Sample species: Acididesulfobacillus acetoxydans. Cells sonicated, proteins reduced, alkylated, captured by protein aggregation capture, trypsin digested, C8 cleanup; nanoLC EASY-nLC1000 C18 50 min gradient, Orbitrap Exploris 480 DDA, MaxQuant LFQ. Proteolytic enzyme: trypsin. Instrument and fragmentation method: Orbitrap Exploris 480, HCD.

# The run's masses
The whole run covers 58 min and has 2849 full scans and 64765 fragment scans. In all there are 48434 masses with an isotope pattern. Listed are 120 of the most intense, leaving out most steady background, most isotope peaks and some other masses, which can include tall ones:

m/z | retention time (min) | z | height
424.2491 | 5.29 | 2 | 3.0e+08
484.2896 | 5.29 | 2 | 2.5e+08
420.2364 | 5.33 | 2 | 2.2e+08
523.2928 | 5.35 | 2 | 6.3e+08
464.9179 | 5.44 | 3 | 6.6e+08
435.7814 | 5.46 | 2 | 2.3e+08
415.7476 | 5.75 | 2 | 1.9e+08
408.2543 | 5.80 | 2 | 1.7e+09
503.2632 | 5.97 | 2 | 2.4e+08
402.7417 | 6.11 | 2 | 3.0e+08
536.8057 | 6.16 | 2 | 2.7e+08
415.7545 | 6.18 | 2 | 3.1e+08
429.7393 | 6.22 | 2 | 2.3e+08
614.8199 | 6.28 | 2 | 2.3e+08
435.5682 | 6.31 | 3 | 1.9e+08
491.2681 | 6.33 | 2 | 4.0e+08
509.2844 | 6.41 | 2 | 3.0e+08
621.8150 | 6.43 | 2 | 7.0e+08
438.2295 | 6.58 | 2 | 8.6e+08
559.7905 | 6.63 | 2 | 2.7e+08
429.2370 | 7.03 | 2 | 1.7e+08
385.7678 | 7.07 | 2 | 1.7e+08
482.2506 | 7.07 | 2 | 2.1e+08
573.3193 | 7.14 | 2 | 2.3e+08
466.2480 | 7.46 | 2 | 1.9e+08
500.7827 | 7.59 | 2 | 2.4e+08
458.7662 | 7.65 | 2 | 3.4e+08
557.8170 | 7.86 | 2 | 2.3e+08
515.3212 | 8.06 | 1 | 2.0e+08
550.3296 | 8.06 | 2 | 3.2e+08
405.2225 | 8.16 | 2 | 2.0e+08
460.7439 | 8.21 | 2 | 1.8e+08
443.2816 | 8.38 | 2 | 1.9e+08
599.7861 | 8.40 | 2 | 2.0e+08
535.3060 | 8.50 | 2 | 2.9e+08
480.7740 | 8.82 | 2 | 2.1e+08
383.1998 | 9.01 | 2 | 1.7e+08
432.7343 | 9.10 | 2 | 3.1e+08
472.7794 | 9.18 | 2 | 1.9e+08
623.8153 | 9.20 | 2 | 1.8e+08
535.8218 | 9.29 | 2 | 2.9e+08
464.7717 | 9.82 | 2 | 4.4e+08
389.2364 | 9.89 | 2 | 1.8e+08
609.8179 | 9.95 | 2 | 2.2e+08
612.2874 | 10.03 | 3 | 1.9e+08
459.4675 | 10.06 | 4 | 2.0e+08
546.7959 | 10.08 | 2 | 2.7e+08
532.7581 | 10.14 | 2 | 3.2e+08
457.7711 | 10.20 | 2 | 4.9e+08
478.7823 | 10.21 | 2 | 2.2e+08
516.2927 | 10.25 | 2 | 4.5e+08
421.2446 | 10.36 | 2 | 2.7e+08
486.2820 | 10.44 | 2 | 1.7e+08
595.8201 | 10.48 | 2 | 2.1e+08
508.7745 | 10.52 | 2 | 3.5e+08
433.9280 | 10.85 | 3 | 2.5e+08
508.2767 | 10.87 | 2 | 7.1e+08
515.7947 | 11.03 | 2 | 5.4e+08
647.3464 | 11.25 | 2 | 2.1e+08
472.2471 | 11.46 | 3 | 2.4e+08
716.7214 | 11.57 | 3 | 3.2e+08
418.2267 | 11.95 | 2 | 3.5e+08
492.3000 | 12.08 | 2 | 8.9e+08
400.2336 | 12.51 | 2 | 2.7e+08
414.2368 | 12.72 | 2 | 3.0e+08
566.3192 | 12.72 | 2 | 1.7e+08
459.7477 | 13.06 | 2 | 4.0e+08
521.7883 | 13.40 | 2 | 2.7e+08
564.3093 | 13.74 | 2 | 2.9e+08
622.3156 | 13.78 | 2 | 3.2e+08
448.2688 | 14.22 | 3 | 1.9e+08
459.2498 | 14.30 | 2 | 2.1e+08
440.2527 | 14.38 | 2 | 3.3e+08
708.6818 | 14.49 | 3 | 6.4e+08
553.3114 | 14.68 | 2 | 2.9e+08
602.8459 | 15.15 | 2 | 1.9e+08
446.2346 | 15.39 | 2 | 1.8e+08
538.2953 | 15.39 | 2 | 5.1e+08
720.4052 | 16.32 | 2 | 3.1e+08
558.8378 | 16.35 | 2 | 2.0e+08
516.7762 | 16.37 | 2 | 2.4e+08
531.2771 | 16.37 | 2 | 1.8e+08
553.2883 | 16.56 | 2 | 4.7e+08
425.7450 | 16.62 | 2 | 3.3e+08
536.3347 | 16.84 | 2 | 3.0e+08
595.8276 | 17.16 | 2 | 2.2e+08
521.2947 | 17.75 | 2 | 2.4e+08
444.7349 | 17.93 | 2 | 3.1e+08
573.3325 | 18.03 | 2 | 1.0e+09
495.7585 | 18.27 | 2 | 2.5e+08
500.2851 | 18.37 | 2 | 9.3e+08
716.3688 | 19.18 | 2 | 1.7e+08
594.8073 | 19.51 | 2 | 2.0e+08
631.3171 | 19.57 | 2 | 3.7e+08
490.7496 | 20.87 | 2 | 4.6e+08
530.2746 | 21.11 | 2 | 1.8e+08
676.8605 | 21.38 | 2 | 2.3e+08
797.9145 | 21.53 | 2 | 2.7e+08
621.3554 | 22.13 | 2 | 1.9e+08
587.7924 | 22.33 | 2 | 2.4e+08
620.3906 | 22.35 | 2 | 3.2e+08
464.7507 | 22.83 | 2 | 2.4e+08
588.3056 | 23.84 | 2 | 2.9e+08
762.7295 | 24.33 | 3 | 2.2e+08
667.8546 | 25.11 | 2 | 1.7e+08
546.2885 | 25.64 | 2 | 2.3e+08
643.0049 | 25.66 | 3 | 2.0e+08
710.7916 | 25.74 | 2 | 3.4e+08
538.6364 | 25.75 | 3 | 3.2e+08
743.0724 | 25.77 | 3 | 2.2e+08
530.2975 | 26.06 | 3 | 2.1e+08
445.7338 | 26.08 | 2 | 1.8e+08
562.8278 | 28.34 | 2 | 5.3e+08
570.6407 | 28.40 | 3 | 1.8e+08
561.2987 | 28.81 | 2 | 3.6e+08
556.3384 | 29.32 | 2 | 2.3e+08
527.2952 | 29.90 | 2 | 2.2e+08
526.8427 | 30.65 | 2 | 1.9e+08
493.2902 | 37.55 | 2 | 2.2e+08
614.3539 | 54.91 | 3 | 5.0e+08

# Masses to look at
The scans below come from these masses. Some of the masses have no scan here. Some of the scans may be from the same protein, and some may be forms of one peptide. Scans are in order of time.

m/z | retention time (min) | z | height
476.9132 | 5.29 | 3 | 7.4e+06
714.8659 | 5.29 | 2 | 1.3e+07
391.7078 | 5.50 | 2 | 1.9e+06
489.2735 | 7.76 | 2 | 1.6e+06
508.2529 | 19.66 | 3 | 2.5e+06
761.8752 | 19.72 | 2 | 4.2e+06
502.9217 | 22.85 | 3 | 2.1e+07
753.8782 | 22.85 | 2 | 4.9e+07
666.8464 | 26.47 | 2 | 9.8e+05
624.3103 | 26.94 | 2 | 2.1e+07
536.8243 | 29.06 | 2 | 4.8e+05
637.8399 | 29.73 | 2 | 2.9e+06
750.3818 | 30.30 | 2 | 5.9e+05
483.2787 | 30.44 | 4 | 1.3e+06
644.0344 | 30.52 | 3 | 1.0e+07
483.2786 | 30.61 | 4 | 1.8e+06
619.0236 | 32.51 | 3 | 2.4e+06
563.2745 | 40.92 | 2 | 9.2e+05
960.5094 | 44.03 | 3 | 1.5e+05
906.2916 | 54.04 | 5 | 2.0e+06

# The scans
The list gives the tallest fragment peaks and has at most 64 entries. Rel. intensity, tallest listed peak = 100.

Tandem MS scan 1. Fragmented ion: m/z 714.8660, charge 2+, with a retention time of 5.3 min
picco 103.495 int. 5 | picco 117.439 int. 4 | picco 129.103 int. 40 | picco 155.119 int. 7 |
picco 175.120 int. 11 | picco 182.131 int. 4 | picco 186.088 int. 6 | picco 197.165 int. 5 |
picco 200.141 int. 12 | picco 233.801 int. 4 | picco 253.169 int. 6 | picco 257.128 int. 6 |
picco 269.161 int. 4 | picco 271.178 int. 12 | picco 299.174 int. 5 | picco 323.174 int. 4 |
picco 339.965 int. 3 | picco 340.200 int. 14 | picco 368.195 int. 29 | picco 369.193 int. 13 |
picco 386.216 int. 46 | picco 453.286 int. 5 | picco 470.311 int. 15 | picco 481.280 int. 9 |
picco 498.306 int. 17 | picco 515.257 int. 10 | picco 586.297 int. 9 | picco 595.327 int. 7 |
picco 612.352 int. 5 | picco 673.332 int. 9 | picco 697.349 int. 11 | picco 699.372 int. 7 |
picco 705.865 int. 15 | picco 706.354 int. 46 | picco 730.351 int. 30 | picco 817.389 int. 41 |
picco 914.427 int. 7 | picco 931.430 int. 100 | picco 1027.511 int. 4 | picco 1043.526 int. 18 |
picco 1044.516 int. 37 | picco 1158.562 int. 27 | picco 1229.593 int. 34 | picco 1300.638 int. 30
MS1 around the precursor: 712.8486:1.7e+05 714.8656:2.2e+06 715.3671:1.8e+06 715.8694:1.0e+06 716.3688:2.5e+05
Peak assignments: y1 (175.12) | y3 (386.22) | y4 (515.26) | y5 (586.30) | y6 (673.33) | y7 (730.35) | y8 (817.39) | y9 (931.43) | y10 (1044.52) | y11 (1158.56) | y12 (1229.59) | y13 (1300.64) | b2 (200.14) | b3 (271.18) | b5 (498.31) | b6 (612.35) | b11 (1043.53) | y3-NH3 (369.19) | b2-H2O (182.13) | b3-H2O (253.17) | b4-NH3 (368.20) | b5-NH3 (481.28) | b6-NH3 (595.33) | a5 (470.31) | parent-H2O++ (705.87) | parent-NH3++ (706.35) | int. AN (186.09) | int. AAN (257.13) | int. ANI (299.17)
Proposed sequence: KAANINSGSAEPNR (99%)
From: Large ribosomal subunit protein uL11 (rplK, A0A8S0W6S9)

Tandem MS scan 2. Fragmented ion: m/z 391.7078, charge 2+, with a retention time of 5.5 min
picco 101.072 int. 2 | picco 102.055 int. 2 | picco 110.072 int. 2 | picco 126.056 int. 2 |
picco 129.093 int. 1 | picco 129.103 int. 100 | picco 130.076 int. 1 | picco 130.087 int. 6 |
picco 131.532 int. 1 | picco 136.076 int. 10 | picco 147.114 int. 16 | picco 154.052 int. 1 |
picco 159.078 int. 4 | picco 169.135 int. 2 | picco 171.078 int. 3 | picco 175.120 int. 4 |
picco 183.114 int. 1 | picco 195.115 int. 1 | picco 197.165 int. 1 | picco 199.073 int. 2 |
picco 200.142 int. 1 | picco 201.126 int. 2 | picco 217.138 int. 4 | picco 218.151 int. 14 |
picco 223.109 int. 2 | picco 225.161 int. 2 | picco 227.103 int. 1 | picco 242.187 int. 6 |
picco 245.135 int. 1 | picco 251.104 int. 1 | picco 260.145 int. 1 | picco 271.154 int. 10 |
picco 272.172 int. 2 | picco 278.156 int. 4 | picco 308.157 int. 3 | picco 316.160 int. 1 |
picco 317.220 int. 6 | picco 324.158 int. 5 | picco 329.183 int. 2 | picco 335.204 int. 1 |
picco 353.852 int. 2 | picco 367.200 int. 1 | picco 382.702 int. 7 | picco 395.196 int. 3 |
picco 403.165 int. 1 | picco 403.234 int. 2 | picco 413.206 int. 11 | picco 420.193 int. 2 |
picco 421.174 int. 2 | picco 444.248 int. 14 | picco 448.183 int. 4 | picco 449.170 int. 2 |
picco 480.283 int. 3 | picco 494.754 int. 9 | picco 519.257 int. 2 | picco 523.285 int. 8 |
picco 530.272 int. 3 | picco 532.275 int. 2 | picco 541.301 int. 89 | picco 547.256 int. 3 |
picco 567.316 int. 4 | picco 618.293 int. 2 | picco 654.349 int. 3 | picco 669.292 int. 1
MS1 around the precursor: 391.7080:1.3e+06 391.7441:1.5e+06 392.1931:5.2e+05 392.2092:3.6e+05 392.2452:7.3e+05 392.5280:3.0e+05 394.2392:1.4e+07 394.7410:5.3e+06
Peak assignments: y1 (147.11) | y2 (218.15) | y3 (317.22) | y4 (480.28) | y5 (567.32) | y6 (654.35) | y1-H2O (129.10) | y1-NH3 (130.09) | y2-H2O (200.14) | y2-NH3 (201.13) | b2-NH3 (199.07) | b4-H2O (448.18) | b4-NH3 (449.17) | b5-H2O (547.26) | b6-H2O (618.29) | a1 (101.07) | parent-H2O++ (382.70) | immonium Y (136.08)
Proposed sequence: QSSYVAK (99%)
From: D-glucuronyl C5-epimerase domain protein (DEACI_0252, A0A8S0XAA2)

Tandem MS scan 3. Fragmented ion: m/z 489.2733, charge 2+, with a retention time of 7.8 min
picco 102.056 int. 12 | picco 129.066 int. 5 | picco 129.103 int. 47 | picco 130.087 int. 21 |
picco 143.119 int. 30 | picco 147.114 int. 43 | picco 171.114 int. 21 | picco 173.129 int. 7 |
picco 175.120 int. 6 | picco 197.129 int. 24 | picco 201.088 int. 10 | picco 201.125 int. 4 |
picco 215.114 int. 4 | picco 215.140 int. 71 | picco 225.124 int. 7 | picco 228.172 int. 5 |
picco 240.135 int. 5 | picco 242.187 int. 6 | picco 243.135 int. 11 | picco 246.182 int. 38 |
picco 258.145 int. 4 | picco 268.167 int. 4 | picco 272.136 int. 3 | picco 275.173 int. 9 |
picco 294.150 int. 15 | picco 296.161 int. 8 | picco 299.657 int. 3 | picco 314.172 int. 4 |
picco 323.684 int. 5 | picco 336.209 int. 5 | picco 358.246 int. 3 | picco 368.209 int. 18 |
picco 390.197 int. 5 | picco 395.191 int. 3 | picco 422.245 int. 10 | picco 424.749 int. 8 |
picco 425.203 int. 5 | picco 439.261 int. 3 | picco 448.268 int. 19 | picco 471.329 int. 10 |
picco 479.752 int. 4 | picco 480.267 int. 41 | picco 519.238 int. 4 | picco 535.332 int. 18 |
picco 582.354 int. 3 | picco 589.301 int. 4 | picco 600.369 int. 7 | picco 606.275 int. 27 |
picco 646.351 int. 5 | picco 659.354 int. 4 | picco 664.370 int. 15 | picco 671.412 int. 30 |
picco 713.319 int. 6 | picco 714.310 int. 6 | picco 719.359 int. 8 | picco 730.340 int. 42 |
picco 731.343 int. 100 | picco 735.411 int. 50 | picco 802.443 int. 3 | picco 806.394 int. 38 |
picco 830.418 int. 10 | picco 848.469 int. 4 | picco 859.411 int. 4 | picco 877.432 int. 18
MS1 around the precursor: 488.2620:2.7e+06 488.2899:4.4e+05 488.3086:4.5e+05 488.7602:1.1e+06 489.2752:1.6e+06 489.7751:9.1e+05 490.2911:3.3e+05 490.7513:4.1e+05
Peak assignments: y1 (147.11) | y2 (294.15) | y3 (422.25) | y4 (535.33) | y4++ (268.17) | y5 (664.37) | y6 (735.41) | y6++ (368.21) | y7++ (424.75) | b2 (243.14) | b3 (314.17) | y1-H2O (129.10) | y1-NH3 (130.09) | y3-CH4SO (358.25) | y4-CH4SO (471.33) | y5-H2O++ (323.68) | y6-CH4SO (671.41) | y6-CH4SO++ (336.21) | b2-H2O (225.12) | b3-H2O (296.16) | b4-H2O (425.20) | a1 (102.06) | a2 (215.14) | parent-H2O++ (480.27)
Proposed sequence: EIAELKM(ox)K (99%)
From: Large ribosomal subunit protein uL11 (rplK, A0A8S0W6S9)
Probably co-isolated: VASLSEDGAK/2 at m/z 488.75, with b2 (171.11) | b3 (258.15) | y3 (275.17) | y6 (606.28) | y7 (719.36) | y8 (806.39) | y9 (877.43)

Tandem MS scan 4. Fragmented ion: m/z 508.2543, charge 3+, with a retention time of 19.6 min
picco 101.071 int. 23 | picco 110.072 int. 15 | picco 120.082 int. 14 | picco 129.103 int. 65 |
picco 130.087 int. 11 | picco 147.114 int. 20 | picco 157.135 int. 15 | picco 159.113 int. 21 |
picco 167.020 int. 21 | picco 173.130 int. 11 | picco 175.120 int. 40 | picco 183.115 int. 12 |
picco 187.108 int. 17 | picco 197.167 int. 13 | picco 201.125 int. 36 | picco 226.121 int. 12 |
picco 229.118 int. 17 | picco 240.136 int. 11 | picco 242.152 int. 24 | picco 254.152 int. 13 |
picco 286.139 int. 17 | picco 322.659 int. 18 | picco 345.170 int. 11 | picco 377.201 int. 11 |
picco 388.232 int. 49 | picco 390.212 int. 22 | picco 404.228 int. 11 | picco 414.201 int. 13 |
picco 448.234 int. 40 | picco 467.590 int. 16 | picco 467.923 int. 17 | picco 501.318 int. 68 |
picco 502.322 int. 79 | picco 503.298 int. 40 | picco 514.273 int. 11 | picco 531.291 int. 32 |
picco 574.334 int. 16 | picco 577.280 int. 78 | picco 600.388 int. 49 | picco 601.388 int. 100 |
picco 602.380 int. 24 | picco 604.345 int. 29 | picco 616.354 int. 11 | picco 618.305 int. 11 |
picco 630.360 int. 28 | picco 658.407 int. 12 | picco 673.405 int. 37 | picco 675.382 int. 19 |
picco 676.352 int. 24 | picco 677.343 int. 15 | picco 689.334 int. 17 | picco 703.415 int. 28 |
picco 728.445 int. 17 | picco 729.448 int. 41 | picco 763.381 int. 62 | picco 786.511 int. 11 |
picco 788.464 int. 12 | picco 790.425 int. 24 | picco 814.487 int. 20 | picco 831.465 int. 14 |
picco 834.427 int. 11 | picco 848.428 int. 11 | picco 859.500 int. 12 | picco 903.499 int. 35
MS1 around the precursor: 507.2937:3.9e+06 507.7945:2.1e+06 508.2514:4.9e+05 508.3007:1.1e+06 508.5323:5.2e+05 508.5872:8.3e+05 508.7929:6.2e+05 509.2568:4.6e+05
Peak assignments: y1 (175.12) | y3 (377.20) | y4 (448.23) | y5 (577.28) | y6 (676.35) | y7 (763.38) | y8 (834.43) | b6 (689.33) | b6++ (345.17)
Proposed sequence: M(ox)KDLNAASVEAAMR (99%)
From: Large ribosomal subunit protein uL11 (rplK, A0A8S0W6S9)
Probably co-isolated: GDLQVIGGVR/2 at m/z 507.29, with b3 (286.14) | y4 (388.23) | b4 (414.20) | y5 (501.32) | y6 (600.39) | y7 (728.45)

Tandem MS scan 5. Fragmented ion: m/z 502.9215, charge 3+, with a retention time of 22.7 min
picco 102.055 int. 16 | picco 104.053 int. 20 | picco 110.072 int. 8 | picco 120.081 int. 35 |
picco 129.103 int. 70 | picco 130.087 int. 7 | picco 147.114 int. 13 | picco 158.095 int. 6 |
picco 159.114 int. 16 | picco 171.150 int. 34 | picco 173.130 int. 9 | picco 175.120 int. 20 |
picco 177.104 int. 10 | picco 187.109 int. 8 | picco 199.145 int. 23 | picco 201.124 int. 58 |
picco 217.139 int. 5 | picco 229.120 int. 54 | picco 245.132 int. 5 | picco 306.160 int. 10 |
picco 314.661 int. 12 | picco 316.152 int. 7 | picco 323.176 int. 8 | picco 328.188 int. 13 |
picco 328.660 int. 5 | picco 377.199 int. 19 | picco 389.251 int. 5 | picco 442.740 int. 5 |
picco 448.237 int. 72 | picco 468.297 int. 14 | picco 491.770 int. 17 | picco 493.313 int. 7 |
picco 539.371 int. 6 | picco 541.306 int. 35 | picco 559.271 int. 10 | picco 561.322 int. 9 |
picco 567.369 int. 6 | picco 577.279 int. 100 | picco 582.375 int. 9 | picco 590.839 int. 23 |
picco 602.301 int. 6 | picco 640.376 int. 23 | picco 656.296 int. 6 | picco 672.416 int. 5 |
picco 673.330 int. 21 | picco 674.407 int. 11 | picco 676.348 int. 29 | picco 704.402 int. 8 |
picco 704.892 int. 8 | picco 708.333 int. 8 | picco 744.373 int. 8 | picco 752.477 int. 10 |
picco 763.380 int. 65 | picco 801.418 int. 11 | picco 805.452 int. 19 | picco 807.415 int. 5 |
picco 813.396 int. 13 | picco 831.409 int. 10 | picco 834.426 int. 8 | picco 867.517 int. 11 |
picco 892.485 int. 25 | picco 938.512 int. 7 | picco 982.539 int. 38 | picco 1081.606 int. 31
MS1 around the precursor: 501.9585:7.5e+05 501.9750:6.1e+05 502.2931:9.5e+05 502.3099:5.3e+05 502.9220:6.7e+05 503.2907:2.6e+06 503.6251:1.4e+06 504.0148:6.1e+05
Relative to scan 4, the neutral mass is about 16.00 Da lighter. The peaks in common include that scan's y1, y3, y4, y5, y6, y7 and y8. Moved by the same mass: scan 4's b6 to 673.33.
Peak assignments: y1 (175.12) | y2 (306.16) | y3 (377.20) | y4 (448.24) | y5 (577.28) | y6 (676.35) | y7 (763.38) | y8 (834.43) | b5 (602.30) | b6 (673.33) | b7 (744.37) | b8 (831.41) | y1-NH3 (158.10) | y5-H2O (559.27) | b6-NH3++ (328.66) | b8-H2O (813.40) | int. SVE (316.15) | immonium E (102.06) | immonium M (104.05)
Proposed sequence: MKDLNAASVEAAMR (99%)
From: Large ribosomal subunit protein uL11 (rplK, A0A8S0W6S9)
Probably co-isolated: VEVVVDDGIAHVKK/3 at m/z 503.29, with y1 (147.11) | b2 (229.12) | b3 (328.19) | y5 (582.38) | y7 (752.48) | y9 (982.54) | y10 (1081.61)

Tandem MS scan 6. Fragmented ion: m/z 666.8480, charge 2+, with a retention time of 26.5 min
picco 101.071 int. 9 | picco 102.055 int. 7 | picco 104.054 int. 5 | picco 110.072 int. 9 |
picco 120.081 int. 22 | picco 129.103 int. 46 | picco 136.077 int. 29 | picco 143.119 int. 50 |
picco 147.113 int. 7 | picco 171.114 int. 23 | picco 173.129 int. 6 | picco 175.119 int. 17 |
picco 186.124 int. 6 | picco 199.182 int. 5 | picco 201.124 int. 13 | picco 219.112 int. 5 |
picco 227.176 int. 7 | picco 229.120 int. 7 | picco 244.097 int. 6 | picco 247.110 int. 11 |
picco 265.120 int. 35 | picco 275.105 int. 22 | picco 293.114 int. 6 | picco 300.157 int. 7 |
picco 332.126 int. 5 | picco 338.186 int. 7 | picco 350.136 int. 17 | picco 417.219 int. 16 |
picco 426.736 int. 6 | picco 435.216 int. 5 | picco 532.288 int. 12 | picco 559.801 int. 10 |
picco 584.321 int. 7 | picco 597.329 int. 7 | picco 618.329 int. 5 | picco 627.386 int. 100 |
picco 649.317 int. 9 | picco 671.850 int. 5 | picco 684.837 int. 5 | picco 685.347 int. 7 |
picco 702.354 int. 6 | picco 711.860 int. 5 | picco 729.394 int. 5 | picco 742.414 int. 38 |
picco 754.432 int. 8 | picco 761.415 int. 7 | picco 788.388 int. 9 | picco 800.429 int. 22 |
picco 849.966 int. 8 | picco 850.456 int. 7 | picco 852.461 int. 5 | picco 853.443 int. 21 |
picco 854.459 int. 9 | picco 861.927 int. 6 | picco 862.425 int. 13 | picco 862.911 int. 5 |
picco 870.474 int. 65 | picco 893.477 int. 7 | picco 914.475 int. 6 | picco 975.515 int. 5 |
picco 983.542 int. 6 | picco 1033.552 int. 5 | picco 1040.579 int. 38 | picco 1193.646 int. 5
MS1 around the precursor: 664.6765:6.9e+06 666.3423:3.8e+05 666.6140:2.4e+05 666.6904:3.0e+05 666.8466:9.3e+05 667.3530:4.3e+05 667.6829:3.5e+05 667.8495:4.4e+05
Peak assignments: y1 (175.12) | y5 (627.39) | y6 (742.41) | y7 (870.47) | y9 (1040.58) | b2 (293.11) | b3 (350.14) | y7-H2O (852.46) | y7-NH3 (853.44) | y7-H2O++ (426.74) | b2-H2O (275.11) | b3-H2O (332.13) | a1 (102.06) | a2 (265.12) | int. GI-CO (143.12) | int. GI (171.11) | int. IL-CO (199.18) | int. IL (227.18) | immonium Q (101.07) | immonium Y (136.08)
Proposed sequence: EYGIQDPILER (99%)
From: Chromate resistance exported protein (DEACI_0945, A0A8S0XDD4)

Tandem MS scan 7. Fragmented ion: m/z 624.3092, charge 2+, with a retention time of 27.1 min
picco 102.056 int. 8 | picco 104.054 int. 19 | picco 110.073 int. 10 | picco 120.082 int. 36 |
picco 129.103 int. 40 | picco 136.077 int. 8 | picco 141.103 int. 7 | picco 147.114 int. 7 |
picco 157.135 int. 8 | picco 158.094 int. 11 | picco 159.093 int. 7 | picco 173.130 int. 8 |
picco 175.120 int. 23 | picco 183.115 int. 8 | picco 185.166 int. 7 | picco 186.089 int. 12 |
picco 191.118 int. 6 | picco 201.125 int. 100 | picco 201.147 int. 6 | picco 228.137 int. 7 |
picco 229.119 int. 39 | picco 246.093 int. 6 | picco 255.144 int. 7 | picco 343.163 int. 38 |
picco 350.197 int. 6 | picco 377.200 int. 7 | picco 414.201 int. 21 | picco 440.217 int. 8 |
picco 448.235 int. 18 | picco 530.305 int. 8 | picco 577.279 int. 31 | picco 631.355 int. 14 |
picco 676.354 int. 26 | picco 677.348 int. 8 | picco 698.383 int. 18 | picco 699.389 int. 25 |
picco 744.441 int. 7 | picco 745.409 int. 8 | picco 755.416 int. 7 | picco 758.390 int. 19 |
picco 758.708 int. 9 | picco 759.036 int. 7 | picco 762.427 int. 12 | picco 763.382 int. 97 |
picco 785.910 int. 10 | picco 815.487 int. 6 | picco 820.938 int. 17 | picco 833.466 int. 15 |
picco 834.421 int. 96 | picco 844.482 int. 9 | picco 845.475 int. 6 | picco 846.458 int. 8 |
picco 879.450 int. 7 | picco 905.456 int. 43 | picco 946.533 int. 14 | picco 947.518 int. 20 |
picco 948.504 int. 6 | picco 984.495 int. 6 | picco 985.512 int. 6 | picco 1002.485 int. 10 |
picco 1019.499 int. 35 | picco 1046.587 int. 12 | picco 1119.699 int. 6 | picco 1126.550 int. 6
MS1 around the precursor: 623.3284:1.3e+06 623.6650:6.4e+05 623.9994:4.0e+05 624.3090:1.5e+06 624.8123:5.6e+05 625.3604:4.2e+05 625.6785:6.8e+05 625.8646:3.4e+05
Compared with scan 5, the neutral mass is about 259.14 Da lighter. Shared peaks include that scan's y1, y3, y4, y5, y6, y7 and y8. Shifted by that mass: that scan's b5 to 343.16 (b3 here), b6 to 414.20 (b4 here).
Peak assignments: y1 (175.12) | y3 (377.20) | y4 (448.24) | y5 (577.28) | y6 (676.35) | y7 (763.38) | y8 (834.42) | y9 (905.46) | y10 (1019.50) | b2 (229.12) | b3 (343.16) | b4 (414.20) | y1-NH3 (158.09) | a2 (201.13) | int. NA (186.09) | int. LN (228.14) | immonium E (102.06) | immonium M (104.05)
Proposed sequence: DLNAASVEAAMR (99%)
From: Large ribosomal subunit protein uL11 (rplK, A0A8S0W6S9)

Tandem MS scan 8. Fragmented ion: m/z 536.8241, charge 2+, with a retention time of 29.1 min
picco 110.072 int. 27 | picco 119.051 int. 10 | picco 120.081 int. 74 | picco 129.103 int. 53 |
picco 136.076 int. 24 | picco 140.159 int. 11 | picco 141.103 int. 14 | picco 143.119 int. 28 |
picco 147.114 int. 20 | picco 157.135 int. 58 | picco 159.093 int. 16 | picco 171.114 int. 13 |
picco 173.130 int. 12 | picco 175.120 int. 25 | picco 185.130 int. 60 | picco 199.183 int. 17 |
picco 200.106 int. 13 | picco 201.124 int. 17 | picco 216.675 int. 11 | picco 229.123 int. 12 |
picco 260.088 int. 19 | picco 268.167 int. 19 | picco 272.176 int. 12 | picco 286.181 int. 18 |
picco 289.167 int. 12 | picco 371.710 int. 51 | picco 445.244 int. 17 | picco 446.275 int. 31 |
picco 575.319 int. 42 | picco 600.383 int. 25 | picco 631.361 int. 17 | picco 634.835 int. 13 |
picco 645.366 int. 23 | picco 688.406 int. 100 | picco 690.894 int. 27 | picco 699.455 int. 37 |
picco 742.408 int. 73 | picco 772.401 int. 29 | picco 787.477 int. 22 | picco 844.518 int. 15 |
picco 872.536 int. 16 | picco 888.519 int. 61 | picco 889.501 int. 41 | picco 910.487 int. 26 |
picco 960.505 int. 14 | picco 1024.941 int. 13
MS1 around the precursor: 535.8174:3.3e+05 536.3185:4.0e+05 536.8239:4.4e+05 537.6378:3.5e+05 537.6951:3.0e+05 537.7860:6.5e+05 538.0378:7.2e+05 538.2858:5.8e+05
Peak assignments: y1 (175.12) | y4 (446.28) | y5 (575.32) | y6 (688.41) | y7 (787.48) | y8 (888.52) | b2 (185.13) | b3 (286.18) | b3-H2O (268.17) | a2 (157.14)
Proposed sequence: ALTVLETLGR (99%)
From: Glycerol operon regulatory protein (DEACI_1404, A0A8S0XBC8)

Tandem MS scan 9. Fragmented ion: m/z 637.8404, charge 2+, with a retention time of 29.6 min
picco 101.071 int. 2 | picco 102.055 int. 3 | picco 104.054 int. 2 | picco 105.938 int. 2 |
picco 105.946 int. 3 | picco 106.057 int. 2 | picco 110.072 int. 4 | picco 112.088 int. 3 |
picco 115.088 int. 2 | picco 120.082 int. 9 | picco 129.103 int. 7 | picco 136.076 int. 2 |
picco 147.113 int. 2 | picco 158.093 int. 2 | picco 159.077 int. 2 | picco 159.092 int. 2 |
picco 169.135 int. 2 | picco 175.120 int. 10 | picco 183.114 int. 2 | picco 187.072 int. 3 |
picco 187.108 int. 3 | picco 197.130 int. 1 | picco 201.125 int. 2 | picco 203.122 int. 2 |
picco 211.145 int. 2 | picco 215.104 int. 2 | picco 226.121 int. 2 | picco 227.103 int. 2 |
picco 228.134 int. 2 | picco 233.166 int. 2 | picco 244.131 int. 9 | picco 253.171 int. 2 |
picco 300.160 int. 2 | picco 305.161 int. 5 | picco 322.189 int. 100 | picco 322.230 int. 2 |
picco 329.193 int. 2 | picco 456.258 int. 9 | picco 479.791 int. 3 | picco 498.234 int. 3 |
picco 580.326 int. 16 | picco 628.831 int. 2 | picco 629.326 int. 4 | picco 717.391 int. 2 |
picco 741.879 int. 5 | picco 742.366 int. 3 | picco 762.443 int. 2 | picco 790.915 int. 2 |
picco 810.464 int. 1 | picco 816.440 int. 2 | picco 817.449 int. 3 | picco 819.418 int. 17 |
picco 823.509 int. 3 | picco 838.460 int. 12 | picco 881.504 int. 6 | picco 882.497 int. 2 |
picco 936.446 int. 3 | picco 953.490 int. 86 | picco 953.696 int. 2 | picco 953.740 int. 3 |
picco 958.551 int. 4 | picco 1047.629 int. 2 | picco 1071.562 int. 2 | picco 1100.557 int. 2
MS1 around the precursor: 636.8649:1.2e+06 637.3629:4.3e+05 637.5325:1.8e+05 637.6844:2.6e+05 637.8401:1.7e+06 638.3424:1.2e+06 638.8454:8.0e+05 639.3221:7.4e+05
Peak assignments: y1 (175.12) | y2 (322.19) | y6 (819.42) | y9++ (580.33) | b2 (187.07) | b3 (300.16) | b4 (456.26) | b7 (838.46) | b8 (953.49) | b9 (1100.56) | y1-NH3 (158.09) | y2-NH3 (305.16) | a2 (159.08) | a7 (810.46) | parent-H2O++ (628.83) | parent-NH3++ (629.33) | int. VD-CO (187.11) | int. VD (215.10) | int. PWVD (498.23) | immonium R-NH3 (112.09) | immonium F (120.08) | immonium W (159.09)
Proposed sequence: DALRPWVDFR (99%)
From: Hydrogenase expression/formation protein HypD (DEACI_0829, A0A8S0XVB3)

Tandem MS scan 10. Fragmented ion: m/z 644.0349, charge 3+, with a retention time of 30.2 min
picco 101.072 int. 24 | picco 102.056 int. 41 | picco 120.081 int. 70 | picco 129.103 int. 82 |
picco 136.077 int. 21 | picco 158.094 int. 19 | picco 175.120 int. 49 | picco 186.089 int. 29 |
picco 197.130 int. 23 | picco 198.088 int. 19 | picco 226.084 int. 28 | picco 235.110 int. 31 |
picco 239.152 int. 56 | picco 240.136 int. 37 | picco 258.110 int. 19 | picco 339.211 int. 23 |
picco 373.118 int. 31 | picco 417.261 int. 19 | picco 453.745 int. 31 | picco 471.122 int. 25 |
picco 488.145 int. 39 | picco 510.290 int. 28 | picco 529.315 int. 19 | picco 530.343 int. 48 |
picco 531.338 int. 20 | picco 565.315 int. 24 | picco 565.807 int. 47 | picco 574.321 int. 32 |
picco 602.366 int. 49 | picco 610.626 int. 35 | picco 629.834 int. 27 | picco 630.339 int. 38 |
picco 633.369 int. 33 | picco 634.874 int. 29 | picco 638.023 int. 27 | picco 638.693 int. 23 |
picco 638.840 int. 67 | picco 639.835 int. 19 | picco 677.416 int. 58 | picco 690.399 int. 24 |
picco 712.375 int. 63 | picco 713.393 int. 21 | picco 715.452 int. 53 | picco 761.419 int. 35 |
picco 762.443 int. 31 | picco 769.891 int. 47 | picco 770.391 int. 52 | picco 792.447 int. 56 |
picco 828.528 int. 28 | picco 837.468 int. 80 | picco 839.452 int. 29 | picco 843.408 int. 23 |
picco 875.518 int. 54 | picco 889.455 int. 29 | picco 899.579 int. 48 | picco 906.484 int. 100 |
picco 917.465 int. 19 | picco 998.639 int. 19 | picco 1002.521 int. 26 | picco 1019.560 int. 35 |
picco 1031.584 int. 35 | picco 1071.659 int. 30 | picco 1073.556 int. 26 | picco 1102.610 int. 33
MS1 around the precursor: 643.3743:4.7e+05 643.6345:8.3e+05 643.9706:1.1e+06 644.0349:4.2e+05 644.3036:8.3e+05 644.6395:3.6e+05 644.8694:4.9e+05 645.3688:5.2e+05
Peak assignments: y1 (175.12) | y5 (602.37) | y6 (715.45) | y7 (828.53) | y8 (899.58) | y9 (998.64) | y15++ (837.47) | y1-NH3 (158.09) | b2-H2O (239.15) | b2-NH3 (240.14) | a1 (101.07) | parent-H2O+++ (638.02) | immonium E (102.06) | immonium F (120.08)
Proposed sequence: QKPTNSEFVALLADKLR (90%)
From: Stage 0 sporulation protein A homolog (DEACI_1839, A0A8S0XBF9)
Probably co-isolated: ENM(ox)DFEQINDFLNKR/3 at m/z 643.64, with y3 (417.26) | y4 (530.34) | y5 (677.42) | y7 (906.48)

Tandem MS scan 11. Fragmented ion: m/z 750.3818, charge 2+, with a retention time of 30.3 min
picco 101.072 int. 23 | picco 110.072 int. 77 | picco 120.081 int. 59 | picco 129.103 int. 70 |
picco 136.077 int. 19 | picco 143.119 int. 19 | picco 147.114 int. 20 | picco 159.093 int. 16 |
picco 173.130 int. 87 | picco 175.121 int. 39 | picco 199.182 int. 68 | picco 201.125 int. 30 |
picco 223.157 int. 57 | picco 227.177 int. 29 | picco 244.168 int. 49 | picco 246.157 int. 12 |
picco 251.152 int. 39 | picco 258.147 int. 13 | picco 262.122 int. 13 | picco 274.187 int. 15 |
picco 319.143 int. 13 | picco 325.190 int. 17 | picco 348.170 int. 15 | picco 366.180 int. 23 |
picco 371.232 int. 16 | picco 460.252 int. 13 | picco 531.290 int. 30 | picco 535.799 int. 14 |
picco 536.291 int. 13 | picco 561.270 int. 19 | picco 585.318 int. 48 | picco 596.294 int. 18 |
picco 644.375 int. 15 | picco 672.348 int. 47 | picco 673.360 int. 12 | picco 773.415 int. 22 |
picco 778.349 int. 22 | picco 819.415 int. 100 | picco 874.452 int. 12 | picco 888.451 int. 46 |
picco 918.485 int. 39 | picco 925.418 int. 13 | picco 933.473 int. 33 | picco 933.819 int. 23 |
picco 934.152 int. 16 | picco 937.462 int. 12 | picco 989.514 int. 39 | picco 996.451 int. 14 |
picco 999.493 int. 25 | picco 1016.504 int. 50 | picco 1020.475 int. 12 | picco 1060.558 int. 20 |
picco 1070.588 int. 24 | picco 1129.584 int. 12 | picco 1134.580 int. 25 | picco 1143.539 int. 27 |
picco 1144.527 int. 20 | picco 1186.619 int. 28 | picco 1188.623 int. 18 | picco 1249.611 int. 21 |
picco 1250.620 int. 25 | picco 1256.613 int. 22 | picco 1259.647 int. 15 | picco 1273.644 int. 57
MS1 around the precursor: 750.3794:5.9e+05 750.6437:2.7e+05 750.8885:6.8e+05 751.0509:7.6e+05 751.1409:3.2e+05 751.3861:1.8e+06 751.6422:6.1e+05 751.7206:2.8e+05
Peak assignments: y1 (147.11) | y2 (244.17) | y10 (1134.58) | y11 (1249.61) | b2 (251.15) | b3 (366.18) | b7 (778.35) | b8 (925.42) | b9 (996.45) | b10 (1143.54) | b11 (1256.61) | y1-H2O (129.10) | b3-H2O (348.17) | a2 (223.16) | immonium H (110.07) | immonium F (120.08) | y11 13C (1250.62)
Proposed sequence: HIDPDAEFAFLPK (99%)
From: Chromate resistance exported protein (DEACI_0945, A0A8S0XDD4)
Probably co-isolated: ILSGLQDEIAGEVR/2 at m/z 750.41, with y1 (175.12) | b2 (227.18) | b4 (371.23) | y4 (460.25) | y5 (531.29) | y6 (644.38) | y8 (888.45) | y9 (1016.50) | y11 (1186.62) | y12 (1273.64)

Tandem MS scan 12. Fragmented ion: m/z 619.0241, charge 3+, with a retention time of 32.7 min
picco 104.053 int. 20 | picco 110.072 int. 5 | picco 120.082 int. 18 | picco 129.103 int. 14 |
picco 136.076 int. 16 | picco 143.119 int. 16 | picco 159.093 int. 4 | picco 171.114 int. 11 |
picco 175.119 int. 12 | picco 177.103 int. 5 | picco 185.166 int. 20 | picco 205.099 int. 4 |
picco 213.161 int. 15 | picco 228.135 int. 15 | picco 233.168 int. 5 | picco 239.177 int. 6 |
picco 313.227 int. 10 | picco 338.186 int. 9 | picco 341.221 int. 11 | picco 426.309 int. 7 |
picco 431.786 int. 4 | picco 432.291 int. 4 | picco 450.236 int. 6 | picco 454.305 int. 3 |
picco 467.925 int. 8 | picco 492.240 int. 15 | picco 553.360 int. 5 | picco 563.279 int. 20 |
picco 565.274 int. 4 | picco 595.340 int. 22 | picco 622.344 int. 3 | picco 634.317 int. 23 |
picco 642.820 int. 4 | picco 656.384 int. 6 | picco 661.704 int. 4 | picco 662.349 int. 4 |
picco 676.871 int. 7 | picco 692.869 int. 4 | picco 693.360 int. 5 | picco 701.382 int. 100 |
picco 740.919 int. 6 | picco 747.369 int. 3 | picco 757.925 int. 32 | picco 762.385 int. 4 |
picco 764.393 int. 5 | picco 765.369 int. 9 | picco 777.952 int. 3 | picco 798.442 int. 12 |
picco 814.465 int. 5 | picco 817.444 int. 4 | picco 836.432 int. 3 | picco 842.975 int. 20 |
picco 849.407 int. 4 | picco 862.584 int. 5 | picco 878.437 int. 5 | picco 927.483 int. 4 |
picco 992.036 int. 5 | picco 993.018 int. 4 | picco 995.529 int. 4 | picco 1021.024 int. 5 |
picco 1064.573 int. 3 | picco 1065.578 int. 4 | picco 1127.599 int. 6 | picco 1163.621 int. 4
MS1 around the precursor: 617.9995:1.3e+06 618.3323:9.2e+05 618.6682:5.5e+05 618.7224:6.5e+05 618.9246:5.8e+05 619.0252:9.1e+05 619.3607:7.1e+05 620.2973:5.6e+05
Peak assignments: y1 (175.12) | y2 (338.19) | y10++ (595.34) | y12++ (701.38) | y13++ (757.93) | y14++ (814.47) | y15++ (842.98) | b2 (171.11) | b3 (228.14) | b4 (341.22) | b5 (454.31) | y12-NH3++ (692.87) | a2 (143.12) | a4 (313.23) | a5 (426.31) | int. LV-CO (185.17) | int. LV (213.16) | immonium Y (136.08)
Proposed sequence: GLGLLPDSGLVLRPEYR (90%)
From: Hydrogenase expression/formation protein HypD (DEACI_0829, A0A8S0XVB3)

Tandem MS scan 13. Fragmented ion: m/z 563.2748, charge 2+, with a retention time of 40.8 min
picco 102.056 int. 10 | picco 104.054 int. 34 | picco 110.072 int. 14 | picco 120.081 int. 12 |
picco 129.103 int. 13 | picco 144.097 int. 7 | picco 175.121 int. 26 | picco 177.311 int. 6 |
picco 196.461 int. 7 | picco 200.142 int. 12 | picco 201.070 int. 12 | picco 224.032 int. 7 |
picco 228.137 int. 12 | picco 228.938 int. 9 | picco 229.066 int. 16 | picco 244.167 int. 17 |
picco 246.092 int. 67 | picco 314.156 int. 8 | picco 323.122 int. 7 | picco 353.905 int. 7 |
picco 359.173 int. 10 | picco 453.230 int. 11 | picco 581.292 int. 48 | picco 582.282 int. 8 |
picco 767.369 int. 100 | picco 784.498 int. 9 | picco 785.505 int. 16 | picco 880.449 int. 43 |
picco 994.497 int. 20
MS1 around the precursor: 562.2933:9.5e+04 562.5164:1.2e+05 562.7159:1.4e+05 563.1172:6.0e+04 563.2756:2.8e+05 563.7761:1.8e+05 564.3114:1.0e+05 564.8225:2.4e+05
Peak assignments: y1 (175.12) | y3 (453.23) | y4 (581.29) | y5 (767.37) | y6 (880.45) | y7 (994.50) | b2 (246.09) | b3 (359.17) | b2-NH3 (229.07) | int. NI-CO (200.14) | int. NI (228.14) | immonium M (104.05) | immonium F (120.08)
Proposed sequence: MNIWQMFR (99%)
From: D-glucuronyl C5-epimerase domain protein (DEACI_0252, A0A8S0XAA2)

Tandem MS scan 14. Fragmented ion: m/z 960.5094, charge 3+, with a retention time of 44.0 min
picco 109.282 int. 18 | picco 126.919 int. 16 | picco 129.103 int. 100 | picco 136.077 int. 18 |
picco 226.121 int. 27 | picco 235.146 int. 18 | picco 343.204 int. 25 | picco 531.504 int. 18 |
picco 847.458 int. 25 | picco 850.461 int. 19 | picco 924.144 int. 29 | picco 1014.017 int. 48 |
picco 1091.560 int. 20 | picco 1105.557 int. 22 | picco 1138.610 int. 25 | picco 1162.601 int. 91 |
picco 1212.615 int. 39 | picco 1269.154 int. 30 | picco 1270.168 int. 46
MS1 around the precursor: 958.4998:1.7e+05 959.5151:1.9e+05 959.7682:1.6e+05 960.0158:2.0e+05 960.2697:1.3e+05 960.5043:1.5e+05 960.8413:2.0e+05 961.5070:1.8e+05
Peak assignments: y10 (1162.60) | y23++ (1269.15) | b3 (343.20) | b12 (1212.62) | b2-H2O (226.12) | b16-H2O++ (850.46) | immonium Y (136.08)
Proposed sequence: DKVLGLDLGADDYLTKPFAMDELLAR (60%)
From: Stage 0 sporulation protein A homolog (DEACI_0040, A0A8S0W1K0), if the peptide is right

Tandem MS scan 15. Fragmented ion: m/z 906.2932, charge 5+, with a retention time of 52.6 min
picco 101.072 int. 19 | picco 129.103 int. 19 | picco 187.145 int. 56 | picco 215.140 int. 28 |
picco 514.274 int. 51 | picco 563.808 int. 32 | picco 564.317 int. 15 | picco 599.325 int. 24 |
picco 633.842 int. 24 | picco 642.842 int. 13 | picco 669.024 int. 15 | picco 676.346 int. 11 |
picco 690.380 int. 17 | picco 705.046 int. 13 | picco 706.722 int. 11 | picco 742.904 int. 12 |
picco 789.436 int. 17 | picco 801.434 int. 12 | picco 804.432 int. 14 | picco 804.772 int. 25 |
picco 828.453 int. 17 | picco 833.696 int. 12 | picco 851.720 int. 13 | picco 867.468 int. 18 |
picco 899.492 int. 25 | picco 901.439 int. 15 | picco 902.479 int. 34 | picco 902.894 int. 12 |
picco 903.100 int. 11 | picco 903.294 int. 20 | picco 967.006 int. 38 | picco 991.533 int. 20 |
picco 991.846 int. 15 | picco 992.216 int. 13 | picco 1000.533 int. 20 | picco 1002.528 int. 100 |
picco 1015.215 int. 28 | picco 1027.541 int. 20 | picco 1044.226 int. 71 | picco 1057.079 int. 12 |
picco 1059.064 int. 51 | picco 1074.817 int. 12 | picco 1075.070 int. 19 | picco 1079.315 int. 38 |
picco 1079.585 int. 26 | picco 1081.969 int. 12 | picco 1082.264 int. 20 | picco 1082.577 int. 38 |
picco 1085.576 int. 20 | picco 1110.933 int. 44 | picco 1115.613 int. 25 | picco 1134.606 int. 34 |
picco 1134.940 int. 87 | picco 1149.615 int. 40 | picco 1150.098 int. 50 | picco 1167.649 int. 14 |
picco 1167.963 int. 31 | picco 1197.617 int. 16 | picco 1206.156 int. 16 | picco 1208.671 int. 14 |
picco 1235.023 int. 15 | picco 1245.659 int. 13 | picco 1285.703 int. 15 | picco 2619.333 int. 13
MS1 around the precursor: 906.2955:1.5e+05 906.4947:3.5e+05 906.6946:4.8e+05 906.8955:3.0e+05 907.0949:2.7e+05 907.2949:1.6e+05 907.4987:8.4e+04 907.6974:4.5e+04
Peak assignments: no assignments
Proposed sequence: none found

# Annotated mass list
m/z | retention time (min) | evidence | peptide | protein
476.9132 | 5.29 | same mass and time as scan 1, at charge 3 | KAANINSGSAEPNR | rplK
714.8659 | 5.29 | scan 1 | KAANINSGSAEPNR | rplK
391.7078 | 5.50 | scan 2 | QSSYVAK | D-glucuronyl C5-epimerase domain protein (A0A8S0XAA2)
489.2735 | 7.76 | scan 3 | EIAELKM(ox)K | rplK
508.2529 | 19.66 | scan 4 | M(ox)KDLNAASVEAAMR | rplK
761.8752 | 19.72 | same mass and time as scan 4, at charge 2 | M(ox)KDLNAASVEAAMR | rplK
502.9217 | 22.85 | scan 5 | MKDLNAASVEAAMR | rplK
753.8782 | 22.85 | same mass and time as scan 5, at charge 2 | MKDLNAASVEAAMR | rplK
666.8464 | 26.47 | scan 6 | EYGIQDPILER | Chromate resistance exported protein (A0A8S0XDD4)
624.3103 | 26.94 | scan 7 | DLNAASVEAAMR | rplK
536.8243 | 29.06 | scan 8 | ALTVLETLGR | Glycerol operon regulatory protein (A0A8S0XBC8)
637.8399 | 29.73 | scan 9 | DALRPWVDFR | Hydrogenase expression/formation protein HypD (A0A8S0XVB3)
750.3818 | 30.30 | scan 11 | HIDPDAEFAFLPK | Chromate resistance exported protein (A0A8S0XDD4)
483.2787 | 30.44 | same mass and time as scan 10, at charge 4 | QKPTNSEFVALLADKLR | Stage 0 sporulation protein A homolog (A0A8S0XBF9)
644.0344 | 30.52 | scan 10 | QKPTNSEFVALLADKLR | Stage 0 sporulation protein A homolog (A0A8S0XBF9)
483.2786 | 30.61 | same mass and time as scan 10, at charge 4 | QKPTNSEFVALLADKLR | Stage 0 sporulation protein A homolog (A0A8S0XBF9)
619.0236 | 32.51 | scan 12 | GLGLLPDSGLVLRPEYR | Hydrogenase expression/formation protein HypD (A0A8S0XVB3)
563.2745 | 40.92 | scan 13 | MNIWQMFR | D-glucuronyl C5-epimerase domain protein (A0A8S0XAA2)
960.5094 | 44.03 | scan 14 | DKVLGLDLGADDYLTKPFAMDELLAR (uncertain) | Stage 0 sporulation protein A homolog (A0A8S0W1K0), if the peptide is right
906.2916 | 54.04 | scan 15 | unknown | -

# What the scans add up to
- Scans 1, 3, 4, 5 and 7: 4 peptides of Large ribosomal subunit protein uL11 (rplK, A0A8S0W6S9). These scans cover residues 81-94 and 107-126 of its 141 residues.
- Scans 2 and 13: 2 peptides of D-glucuronyl C5-epimerase domain protein (DEACI_0252, A0A8S0XAA2). These scans cover residues 1-8 and 319-325 of its 336 residues.
- Scans 6 and 11: 2 peptides of Chromate resistance exported protein (DEACI_0945, A0A8S0XDD4). These scans cover residues 23-35 and 70-80 of its 141 residues.
- Scans 9 and 12: 2 peptides of Hydrogenase expression/formation protein HypD (DEACI_0829, A0A8S0XVB3). These scans cover residues 63-72 and 291-307 of its 378 residues.